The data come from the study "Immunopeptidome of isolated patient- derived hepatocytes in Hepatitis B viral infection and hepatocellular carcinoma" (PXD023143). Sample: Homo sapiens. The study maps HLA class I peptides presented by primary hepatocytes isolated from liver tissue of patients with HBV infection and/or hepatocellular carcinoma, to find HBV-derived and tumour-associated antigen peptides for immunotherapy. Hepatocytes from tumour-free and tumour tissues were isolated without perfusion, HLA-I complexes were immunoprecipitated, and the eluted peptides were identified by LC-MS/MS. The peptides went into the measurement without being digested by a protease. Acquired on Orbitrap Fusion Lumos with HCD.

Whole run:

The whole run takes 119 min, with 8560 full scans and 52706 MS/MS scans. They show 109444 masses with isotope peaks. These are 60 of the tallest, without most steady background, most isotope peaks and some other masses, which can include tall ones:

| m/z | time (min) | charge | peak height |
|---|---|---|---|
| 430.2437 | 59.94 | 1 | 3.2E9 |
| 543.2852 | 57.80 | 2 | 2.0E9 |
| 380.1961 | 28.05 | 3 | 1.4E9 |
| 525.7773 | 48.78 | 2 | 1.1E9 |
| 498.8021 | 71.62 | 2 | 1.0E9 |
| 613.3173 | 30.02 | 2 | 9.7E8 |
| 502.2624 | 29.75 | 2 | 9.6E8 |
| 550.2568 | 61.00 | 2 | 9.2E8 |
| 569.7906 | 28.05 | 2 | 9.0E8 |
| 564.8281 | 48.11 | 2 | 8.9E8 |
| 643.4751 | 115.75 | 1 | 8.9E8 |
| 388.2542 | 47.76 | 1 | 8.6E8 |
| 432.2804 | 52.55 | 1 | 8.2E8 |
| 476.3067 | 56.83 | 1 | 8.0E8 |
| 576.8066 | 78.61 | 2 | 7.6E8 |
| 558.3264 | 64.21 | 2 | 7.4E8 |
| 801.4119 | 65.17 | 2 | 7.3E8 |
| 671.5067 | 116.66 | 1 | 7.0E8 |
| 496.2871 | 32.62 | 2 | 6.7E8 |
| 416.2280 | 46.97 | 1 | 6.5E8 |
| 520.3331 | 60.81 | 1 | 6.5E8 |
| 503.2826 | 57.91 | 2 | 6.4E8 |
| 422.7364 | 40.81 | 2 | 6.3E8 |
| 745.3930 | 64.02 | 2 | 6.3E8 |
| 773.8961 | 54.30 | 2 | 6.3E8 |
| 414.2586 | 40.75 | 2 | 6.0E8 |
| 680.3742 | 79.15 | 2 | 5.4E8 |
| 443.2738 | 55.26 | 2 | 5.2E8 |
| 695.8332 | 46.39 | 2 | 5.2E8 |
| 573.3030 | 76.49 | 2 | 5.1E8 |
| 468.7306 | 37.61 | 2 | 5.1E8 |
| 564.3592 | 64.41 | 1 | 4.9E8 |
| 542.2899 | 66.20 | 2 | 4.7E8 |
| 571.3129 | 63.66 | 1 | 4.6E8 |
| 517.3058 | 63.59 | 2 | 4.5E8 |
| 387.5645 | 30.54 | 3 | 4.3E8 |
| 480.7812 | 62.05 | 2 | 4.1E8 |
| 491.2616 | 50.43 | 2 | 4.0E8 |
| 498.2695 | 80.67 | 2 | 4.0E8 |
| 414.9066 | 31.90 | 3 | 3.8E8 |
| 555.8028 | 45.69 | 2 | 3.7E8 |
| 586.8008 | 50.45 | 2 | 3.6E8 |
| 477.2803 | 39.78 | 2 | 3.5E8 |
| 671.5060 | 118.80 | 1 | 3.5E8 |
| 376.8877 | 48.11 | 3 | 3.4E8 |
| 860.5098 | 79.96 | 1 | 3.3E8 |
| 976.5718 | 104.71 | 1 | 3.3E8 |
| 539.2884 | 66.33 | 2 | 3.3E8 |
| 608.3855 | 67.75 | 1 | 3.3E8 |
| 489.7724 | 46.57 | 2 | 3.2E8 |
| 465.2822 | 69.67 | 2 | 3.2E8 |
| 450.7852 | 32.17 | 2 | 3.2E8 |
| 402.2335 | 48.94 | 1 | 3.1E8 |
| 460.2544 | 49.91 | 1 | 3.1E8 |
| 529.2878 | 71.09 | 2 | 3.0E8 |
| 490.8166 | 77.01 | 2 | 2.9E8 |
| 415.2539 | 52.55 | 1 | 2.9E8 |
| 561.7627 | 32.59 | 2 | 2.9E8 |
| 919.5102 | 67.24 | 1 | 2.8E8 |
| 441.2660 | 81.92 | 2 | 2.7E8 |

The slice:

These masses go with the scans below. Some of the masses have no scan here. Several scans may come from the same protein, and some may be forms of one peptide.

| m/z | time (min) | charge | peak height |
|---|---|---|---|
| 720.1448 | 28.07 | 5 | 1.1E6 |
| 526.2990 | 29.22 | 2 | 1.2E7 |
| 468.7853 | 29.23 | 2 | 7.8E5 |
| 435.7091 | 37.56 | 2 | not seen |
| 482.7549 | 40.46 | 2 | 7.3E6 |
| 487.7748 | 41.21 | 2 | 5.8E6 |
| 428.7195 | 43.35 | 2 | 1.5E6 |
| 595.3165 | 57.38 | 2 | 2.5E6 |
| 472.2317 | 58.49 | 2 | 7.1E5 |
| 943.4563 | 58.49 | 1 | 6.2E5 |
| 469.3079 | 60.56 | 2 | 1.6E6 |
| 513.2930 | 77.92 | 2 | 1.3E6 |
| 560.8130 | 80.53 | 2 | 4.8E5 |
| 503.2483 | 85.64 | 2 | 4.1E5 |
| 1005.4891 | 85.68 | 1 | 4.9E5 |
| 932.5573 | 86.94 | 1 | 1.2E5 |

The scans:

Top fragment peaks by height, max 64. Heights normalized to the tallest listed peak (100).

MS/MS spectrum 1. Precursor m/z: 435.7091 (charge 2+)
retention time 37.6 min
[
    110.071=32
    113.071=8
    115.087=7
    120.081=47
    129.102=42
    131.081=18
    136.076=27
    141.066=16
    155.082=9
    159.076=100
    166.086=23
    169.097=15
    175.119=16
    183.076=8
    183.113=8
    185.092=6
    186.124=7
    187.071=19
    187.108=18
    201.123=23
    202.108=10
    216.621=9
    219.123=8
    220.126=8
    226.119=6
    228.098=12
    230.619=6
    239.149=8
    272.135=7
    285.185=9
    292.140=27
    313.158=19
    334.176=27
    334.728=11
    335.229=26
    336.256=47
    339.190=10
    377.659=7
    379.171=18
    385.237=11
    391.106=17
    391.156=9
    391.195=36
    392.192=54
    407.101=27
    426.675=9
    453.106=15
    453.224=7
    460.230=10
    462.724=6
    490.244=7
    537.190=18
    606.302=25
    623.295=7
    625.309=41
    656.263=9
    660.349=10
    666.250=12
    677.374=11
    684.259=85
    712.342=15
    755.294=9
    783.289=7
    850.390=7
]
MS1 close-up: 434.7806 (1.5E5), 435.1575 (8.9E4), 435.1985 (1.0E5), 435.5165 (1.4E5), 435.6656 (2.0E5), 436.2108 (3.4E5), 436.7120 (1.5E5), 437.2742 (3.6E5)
Rank 1: ASSPGHPAF
Probability: 0.99
From: Protein FAM117A (FAM117A, Q9C073)
Fragment ions: Imm-H (110.071), Imm-F (120.081), a2 (131.081), b2-H2O (141.066), b2 (159.076), y1 (166.086), b3-H2O (228.098), int PGH (292.140), y6^2 (313.158), y3 (334.176), int SPGH (379.171), y4-H2O (453.224), int PGHPA (460.230), y6 (625.309), y7 (712.342)

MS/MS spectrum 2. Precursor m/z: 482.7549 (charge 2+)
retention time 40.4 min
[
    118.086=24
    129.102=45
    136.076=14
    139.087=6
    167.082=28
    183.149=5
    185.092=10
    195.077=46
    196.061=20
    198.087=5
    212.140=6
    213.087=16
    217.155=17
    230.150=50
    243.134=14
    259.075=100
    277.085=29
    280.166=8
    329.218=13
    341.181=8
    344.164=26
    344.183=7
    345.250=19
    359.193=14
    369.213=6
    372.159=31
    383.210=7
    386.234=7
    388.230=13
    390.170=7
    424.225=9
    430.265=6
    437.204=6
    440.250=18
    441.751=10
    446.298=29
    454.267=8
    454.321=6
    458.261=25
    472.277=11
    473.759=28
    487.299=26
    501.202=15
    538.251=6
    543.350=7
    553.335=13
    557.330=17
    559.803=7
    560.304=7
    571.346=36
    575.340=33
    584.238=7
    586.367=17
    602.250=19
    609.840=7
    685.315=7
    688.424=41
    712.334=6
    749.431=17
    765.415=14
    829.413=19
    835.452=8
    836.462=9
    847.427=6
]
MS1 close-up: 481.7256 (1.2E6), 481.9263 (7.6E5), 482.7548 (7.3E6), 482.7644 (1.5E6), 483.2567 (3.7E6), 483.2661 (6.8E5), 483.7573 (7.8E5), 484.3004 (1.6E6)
Rank 1: EM(ox)IETKVV
Probability: 0.99
From: Lymphatic vessel endothelial hyaluronic acid receptor 1 (LYVE1, Q9Y5Y7)
Fragment ions: y1 (118.086), b2-CH4SO (213.087), y2 (217.155), b2-H2O (259.075), b2 (277.085), int TKV (329.218), int ETK-H2O (341.181), int IET (344.183), y3 (345.250), int ETK (359.193), b3-H2O (372.159), b3 (390.170), y4 (446.298), int ETKV (458.261), int IETK (472.277), b4-H2O (501.202), y5-H2O (557.330), y5 (575.340), b5-H2O (602.250), y6 (688.424), b7-H2O (829.413), y7 (835.452), b7 (847.427)

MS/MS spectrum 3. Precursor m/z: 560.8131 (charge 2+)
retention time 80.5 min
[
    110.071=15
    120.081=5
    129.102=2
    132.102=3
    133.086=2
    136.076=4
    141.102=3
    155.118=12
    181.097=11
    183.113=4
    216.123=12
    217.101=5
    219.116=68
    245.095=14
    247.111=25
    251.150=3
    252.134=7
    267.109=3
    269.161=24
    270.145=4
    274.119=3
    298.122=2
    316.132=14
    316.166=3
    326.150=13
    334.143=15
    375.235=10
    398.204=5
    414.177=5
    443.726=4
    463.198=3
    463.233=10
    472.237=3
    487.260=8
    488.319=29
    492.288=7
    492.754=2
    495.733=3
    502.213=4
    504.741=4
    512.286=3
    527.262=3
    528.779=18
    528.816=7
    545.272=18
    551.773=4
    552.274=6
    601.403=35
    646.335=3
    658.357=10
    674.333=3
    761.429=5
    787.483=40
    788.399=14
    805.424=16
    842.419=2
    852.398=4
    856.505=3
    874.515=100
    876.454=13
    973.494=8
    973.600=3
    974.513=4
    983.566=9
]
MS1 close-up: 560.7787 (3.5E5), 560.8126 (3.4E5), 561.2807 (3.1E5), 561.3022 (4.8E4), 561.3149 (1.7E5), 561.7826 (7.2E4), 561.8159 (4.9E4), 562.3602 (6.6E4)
Rank 1: M(ox)VSWIISRL
Probability: 0.99
From: Receptor expression-enhancing protein 2 (REEP2, Q9BRK0) (or a close relative)
Fragment ions: y1 (132.102), b2-CH4SO (183.113), a2 (219.116), b2 (247.111), b3-CH4SO (270.145), int SW (274.119), b3-H2O (316.132), b3 (334.143), y3 (375.235), y4 (488.319), b4-H2O (502.213), p-CH4SO^2 (528.816), y5 (601.403), y6 (787.483), y7-H2O (856.505), y7 (874.515)
Probable second peptide in the scan: M(ox)PAFIFEHI/2 at m/z 560.78, with b2 (245.095), y2 (269.161), y3 (398.204), b4 (463.198), y4 (545.272), y5 (658.357), y6 (805.424), b7 (852.398)

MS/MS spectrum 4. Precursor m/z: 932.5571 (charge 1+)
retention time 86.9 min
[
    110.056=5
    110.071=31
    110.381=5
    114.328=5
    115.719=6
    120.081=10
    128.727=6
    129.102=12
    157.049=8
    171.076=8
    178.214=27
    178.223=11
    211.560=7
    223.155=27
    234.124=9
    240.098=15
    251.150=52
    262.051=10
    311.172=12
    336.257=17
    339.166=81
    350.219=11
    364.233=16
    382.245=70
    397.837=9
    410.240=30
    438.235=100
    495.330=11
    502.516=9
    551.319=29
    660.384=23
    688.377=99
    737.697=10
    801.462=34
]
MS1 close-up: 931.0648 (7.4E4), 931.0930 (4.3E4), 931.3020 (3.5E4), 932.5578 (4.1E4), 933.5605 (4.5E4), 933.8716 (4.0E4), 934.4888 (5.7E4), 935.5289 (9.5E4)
Rank 1: (pyro)-QQVVIHLI
Probability: 0.99
From: Protein MMS22-like (MMS22L, Q6ZRQ5)
Fragment ions: Imm-H (110.071), int IH-CO (223.155), b2 (240.098), int IH (251.150), a3 (311.172), b3 (339.166), int VIH (350.219), y3-H2O (364.233), y3 (382.245), a4 (410.240), b4 (438.235), y4 (495.330), b5 (551.319), a6 (660.384), b6 (688.377), b7 (801.462)

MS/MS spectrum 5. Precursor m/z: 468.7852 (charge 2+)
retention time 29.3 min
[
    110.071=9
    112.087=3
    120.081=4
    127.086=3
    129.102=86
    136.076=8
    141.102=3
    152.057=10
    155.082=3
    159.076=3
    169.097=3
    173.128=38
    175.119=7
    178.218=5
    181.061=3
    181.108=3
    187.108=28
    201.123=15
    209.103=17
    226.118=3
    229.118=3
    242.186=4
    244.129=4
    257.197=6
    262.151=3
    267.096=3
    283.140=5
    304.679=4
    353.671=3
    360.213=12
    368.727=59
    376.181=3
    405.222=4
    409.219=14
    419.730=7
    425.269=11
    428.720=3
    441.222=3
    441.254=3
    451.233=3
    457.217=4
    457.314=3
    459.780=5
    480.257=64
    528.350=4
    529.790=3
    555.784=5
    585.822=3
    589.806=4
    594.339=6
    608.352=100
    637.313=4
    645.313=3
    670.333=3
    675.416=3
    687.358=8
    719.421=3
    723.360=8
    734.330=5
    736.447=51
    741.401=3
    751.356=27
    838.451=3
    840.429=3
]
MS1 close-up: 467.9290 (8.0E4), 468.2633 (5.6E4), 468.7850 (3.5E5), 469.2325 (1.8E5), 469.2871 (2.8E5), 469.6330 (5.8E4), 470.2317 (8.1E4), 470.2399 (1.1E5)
Rank 1: SLKKAFSR
Probability: 0.99
From: Caveolae-associated protein 2 (CAVIN2, O95810)
Fragment ions: Imm-R-NH3 (112.087), Imm-F (120.081), a2 (173.128), y1 (175.119), b2 (201.123), int LK (242.186), int KK (257.197), y2 (262.151), y5^2 (304.679), y6-NH3^2 (360.213), y6^2 (368.727), y3 (409.219), y7^2 (425.269), b4 (457.314), p-H2O^2 (459.780), y4 (480.257), b5 (528.350), y5 (608.352), b6 (675.416), y6-NH3 (719.421), y6 (736.447)

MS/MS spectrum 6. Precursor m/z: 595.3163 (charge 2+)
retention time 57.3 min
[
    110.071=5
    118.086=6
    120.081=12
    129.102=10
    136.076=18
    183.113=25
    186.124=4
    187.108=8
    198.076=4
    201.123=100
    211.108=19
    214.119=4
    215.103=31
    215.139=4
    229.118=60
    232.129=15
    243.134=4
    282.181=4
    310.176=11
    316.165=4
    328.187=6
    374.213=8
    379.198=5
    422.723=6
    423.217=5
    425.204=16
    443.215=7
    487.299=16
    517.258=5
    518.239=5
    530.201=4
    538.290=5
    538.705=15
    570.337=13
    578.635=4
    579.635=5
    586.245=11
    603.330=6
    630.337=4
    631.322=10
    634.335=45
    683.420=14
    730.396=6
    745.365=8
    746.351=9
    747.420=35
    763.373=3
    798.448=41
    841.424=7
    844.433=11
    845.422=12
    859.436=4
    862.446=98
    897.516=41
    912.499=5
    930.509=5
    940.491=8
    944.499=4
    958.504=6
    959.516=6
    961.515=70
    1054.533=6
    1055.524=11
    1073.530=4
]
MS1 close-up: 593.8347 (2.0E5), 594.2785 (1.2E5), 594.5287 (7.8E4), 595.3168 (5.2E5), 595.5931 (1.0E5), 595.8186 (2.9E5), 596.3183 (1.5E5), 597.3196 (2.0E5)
Rank 1: EVVDIM(ox)RVNV
Probability: 0.99
From: Vesicle-associated membrane protein 2 (VAMP2, P63027) (or a close relative)
Fragment ions: y1 (118.086), a2 (201.123), b2-H2O (211.108), y2-H2O (214.119), y2-NH3 (215.103), b2 (229.118), y2 (232.129), b3-H2O (310.176), b3 (328.187), y6^2 (374.213), y7-H2O^2 (422.723), y7-NH3^2 (423.217), b4-H2O (425.204), b4 (443.215), y4 (487.299), int M(ox)RVN (517.258), b5-H2O (538.290), y5-CH4SO (570.337), y5 (634.335), y6-CH4SO (683.420), y6-NH3 (730.396), y6 (747.420), y7-CH4SO (798.448), b7-H2O (841.424), y7-H2O (844.433), y7-NH3 (845.422), b7 (859.436), y7 (862.446), y8-CH4SO (897.516), a8 (930.509), b8-H2O (940.491), b8 (958.504), y8 (961.515), b9-H2O (1054.533), b9-NH3 (1055.524)

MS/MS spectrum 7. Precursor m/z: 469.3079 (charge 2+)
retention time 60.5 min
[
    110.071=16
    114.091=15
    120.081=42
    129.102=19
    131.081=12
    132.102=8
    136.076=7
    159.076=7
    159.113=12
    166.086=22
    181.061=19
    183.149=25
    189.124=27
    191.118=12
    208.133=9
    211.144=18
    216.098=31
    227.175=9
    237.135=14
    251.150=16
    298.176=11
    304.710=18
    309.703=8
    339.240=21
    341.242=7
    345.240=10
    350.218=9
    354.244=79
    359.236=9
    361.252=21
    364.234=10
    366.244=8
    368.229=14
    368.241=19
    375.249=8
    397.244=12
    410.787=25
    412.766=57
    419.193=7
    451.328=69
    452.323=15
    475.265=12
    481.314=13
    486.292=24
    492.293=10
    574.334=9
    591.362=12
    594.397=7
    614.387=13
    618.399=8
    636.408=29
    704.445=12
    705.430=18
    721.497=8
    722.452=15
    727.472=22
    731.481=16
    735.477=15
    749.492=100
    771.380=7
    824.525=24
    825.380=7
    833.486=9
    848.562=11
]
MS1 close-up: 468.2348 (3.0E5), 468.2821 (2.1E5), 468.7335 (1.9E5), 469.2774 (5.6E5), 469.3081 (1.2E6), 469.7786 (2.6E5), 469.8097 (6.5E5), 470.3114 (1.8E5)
Rank 1: LPLKPSLVA
Probability: 0.99
From: Phosphatidylinositol 4-phosphate 3-kinase C2 domain-containing subunit alpha (PIK3C2A, O00443)
Fragment ions: a2 (183.149), y2 (189.124), b2 (211.144), int PSL (298.176), b6-H2O^2 (309.703), int PLK (339.240), b7-H2O^2 (366.244), b7^2 (375.249), int PSLV (397.244), y8^2 (412.766), b4 (452.323), y5 (486.292), y6 (614.387), b6-H2O (618.399), b6 (636.408), a7 (721.497), y7 (727.472), b7-H2O (731.481), b7 (749.492), y8 (824.525), b8 (848.562)
Probable second peptide in the scan: SQQILHVI/2 at m/z 469.28, with y1 (132.102), b2 (216.098), y3 (368.229), y4 (481.314), y5 (594.397), y6 (722.452)

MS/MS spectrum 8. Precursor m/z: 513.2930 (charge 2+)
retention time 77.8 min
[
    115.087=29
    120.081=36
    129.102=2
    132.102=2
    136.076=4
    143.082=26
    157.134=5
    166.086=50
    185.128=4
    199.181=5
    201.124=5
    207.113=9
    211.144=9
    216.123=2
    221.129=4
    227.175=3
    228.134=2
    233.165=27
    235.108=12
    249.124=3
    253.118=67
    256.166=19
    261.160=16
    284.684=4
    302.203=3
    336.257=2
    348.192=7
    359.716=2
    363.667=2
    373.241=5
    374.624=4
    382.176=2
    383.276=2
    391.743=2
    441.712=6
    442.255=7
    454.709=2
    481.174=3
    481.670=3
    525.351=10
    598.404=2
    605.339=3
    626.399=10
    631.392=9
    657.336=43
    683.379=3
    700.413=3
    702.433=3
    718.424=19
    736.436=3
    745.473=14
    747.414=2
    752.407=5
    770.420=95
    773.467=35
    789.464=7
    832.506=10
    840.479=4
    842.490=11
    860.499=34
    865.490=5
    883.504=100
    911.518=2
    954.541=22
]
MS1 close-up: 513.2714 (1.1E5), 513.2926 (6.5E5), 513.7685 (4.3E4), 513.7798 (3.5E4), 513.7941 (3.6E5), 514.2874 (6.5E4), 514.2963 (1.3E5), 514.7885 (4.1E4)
Rank 1: AALLRTFSF
Probability: 0.99
From: Ornithine decarboxylase antizyme 1 (OAZ1, P54368)
Fragment ions: a2 (115.087), Imm-F (120.081), b2 (143.082), int AL-CO (157.134), y1 (166.086), int AL (185.128), int LL-CO (199.181), int TF-CO (221.129), int LL (227.175), y2-H2O (235.108), int TF (249.124), y2 (253.118), b3 (256.166), y3-H2O (382.176), int LLR (383.276), y7^2 (442.255), b5 (525.351), a6 (598.404), b6 (626.399), y5 (657.336), a7 (745.473), y6-H2O (752.407), y6 (770.420), b7 (773.467), a8 (832.506), b8-H2O (842.490), b8 (860.499), y7-H2O (865.490), y7 (883.504), y8 (954.541)

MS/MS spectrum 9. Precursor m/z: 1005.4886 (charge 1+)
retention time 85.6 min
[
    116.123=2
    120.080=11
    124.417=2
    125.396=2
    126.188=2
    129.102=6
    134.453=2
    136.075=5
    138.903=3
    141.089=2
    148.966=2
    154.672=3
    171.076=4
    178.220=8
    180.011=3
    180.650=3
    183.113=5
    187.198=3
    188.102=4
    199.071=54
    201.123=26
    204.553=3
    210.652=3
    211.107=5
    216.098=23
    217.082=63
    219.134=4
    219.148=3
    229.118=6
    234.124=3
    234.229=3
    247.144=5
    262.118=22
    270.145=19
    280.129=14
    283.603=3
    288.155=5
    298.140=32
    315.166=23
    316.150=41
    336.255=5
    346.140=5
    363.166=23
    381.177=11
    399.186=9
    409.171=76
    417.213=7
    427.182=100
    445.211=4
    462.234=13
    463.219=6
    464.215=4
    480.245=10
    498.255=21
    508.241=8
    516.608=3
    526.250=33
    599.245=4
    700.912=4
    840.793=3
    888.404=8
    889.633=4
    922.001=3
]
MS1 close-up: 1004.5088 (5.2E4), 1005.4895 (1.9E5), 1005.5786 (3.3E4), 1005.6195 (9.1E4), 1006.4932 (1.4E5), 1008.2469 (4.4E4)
Rank 1: (pyro)-QVSEVFNTV
Probability: 0.99
From: Ras-related protein Rab-17 (RAB17, Q9H0T7)
Fragment ions: Imm-F (120.080), a2 (183.113), int NT-CO (188.102), int SE-H2O (199.071), y2-H2O (201.123), b2 (211.107), int NT (216.098), int SE (217.082), y2 (219.134), int VF-CO (219.148), int EV (229.118), int FN-CO (234.124), int VF (247.144), int FN (262.118), a3 (270.145), b3 (298.140), y3-H2O (315.166), int VSE (316.150), int FNT (363.166), a4 (399.186), b4-H2O (409.171), b4 (427.182), y4-H2O (462.234), y4-NH3 (463.219), y4 (480.245), a5 (498.255), b5-H2O (508.241), b5 (526.250), b8 (888.404)

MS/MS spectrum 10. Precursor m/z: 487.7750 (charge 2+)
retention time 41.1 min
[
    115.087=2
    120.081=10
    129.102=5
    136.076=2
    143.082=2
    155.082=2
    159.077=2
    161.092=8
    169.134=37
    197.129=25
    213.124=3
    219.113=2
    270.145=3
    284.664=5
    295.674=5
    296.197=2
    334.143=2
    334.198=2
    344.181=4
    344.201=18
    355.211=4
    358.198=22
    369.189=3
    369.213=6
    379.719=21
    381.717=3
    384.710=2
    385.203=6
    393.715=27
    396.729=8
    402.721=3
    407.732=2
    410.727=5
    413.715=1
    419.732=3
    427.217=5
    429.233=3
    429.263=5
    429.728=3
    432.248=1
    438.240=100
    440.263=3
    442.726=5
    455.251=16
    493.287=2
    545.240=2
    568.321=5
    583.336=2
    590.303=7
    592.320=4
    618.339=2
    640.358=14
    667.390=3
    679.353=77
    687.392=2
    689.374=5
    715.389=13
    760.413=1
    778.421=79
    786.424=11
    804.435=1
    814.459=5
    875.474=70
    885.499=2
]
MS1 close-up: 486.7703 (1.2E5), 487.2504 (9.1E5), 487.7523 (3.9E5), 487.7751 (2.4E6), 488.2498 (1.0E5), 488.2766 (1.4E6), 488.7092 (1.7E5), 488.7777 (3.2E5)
Rank 1: VPVSRQFAA
Probability: 0.99
From: Lymphatic vessel endothelial hyaluronic acid receptor 1 (LYVE1, Q9Y5Y7)
Fragment ions: Imm-F (120.081), y2-H2O (143.082), y2 (161.092), a2 (169.134), b2 (197.129), int FA (219.113), b3 (296.197), b6^2 (334.198), b7^2 (407.732), y8-H2O^2 (429.233), y8-NH3^2 (429.728), y8^2 (438.240), int PVSR (440.263), int PVSRQ (568.321), y5 (592.320), b6 (667.390), y6 (679.353), int PVSRQF (715.389), y7-H2O (760.413), y7 (778.421), b7 (814.459), y8 (875.474), b8 (885.499)

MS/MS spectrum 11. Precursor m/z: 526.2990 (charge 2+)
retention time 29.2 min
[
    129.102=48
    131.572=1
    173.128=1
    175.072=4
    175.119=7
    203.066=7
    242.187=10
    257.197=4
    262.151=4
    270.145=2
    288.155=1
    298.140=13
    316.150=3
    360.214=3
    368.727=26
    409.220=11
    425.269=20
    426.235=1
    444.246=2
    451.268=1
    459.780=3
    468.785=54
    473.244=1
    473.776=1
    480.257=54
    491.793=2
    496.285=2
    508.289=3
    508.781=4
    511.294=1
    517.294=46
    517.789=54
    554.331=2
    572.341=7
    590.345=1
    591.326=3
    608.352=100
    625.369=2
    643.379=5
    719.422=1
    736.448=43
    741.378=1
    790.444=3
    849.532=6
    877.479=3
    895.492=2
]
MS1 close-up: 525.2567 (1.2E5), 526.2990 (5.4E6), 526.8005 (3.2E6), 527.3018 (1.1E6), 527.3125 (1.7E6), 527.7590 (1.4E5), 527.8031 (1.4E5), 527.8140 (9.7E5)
Compared with scan 5, this peptide measures about 115.03 Da heavier. Recurring here: that scan's y1, y2, y3, y4, y5, y6, y6^2 and y7^2. Moved by the same mass: that scan's b2 to 316.150 (b3 here), b4 to 572.341 (b5 here), b5 to 643.379 (b6 here), b6 to 790.444 (b7 here).
Rank 1: DSLKKAFSR
Probability: 0.99
From: Caveolae-associated protein 2 (CAVIN2, O95810)
Fragment ions: a2 (175.072), y1 (175.119), b2 (203.066), int LK (242.187), int KK (257.197), y2 (262.151), a3 (288.155), b3-H2O (298.140), b3 (316.150), y6-NH3^2 (360.214), y6^2 (368.727), y3 (409.220), y7^2 (425.269), b4-H2O (426.235), b4 (444.246), y8-H2O^2 (459.780), y8^2 (468.785), y4 (480.257), p-H2O^2 (517.294), p-NH3^2 (517.789), b5-H2O (554.331), b5 (572.341), y5-H2O (590.345), y5-NH3 (591.326), y5 (608.352), b6-H2O (625.369), b6 (643.379), y6-NH3 (719.422), y6 (736.448), b7 (790.444), y7 (849.532), b8 (877.479)

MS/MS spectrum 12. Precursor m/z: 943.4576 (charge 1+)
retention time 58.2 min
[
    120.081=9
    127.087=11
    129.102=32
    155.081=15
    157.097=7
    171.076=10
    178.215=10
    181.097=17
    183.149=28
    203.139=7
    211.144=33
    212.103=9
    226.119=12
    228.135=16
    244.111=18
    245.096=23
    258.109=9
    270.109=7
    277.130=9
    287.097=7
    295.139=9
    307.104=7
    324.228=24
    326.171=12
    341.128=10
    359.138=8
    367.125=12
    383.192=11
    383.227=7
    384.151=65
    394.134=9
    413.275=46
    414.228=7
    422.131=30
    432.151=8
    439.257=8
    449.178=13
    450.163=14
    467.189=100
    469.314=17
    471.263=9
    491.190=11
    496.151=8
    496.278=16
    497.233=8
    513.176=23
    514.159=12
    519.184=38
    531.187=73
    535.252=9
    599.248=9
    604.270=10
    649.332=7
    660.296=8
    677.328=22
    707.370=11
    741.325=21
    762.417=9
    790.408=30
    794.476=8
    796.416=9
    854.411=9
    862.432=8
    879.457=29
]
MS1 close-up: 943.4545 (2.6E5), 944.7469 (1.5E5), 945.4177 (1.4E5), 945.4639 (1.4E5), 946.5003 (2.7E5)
Rank 1: M(ox)PNGDPLLA
Probability: 0.99
From: Signal transducer and activator of transcription 2 (STAT2, P52630)
Fragment ions: b2-CH4SO (181.097), y2 (203.139), b2 (245.096), int GDP (270.109), int NGD (287.097), b3-CH4SO (295.139), int PLL (324.228), int DPL (326.171), b3 (359.138), int GDPL (383.192), int PNGD (384.151), y4 (413.275), int DPLL (439.257), b5-CH4SO (467.189), b5-H2O (513.176), b5-NH3 (514.159), b5 (531.187), b7-CH4SO (677.328), b7 (741.325), b8-CH4SO (790.408), y8 (796.416), b8 (854.411), p-CH4SO (879.457)

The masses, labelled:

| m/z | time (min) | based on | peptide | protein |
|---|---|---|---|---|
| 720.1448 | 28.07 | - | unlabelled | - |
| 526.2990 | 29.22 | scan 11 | DSLKKAFSR | CAVIN2 |
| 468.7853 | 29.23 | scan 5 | SLKKAFSR | CAVIN2 |
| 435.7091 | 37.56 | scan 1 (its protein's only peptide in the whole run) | ASSPGHPAF | FAM117A (rests on one peptide) |
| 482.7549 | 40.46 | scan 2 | EM(ox)IETKVV | LYVE1 |
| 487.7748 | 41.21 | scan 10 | VPVSRQFAA | LYVE1 |
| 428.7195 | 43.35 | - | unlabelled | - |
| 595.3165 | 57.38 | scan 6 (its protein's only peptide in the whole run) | EVVDIM(ox)RVNV | VAMP2 (or a close relative) (rests on one peptide) |
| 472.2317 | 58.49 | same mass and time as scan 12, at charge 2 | M(ox)PNGDPLLA | STAT2 |
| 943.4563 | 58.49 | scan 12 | M(ox)PNGDPLLA | STAT2 |
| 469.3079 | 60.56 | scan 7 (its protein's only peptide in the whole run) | LPLKPSLVA | PIK3C2A (rests on one peptide) |
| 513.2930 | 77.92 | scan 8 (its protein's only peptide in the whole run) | AALLRTFSF | OAZ1 (rests on one peptide) |
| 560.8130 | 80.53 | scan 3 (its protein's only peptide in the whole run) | M(ox)VSWIISRL | REEP2 (or a close relative) (rests on one peptide) |
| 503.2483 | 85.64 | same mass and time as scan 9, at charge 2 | (pyro)-QVSEVFNTV | RAB17 |
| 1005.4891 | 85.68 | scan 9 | (pyro)-QVSEVFNTV | RAB17 |
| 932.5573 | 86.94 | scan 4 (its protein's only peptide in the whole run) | (pyro)-QQVVIHLI | MMS22L (rests on one peptide) |

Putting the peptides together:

- Scans 2 and 10: 2 peptides of Lymphatic vessel endothelial hyaluronic acid receptor 1 (LYVE1, Q9Y5Y7). These scans cover residues 118-126 and 276-283 of its 322 residues.
- Scans 5 and 11: 2 peptides of Caveolae-associated protein 2 (CAVIN2, O95810). These scans cover residues 240-248 of its 425 residues.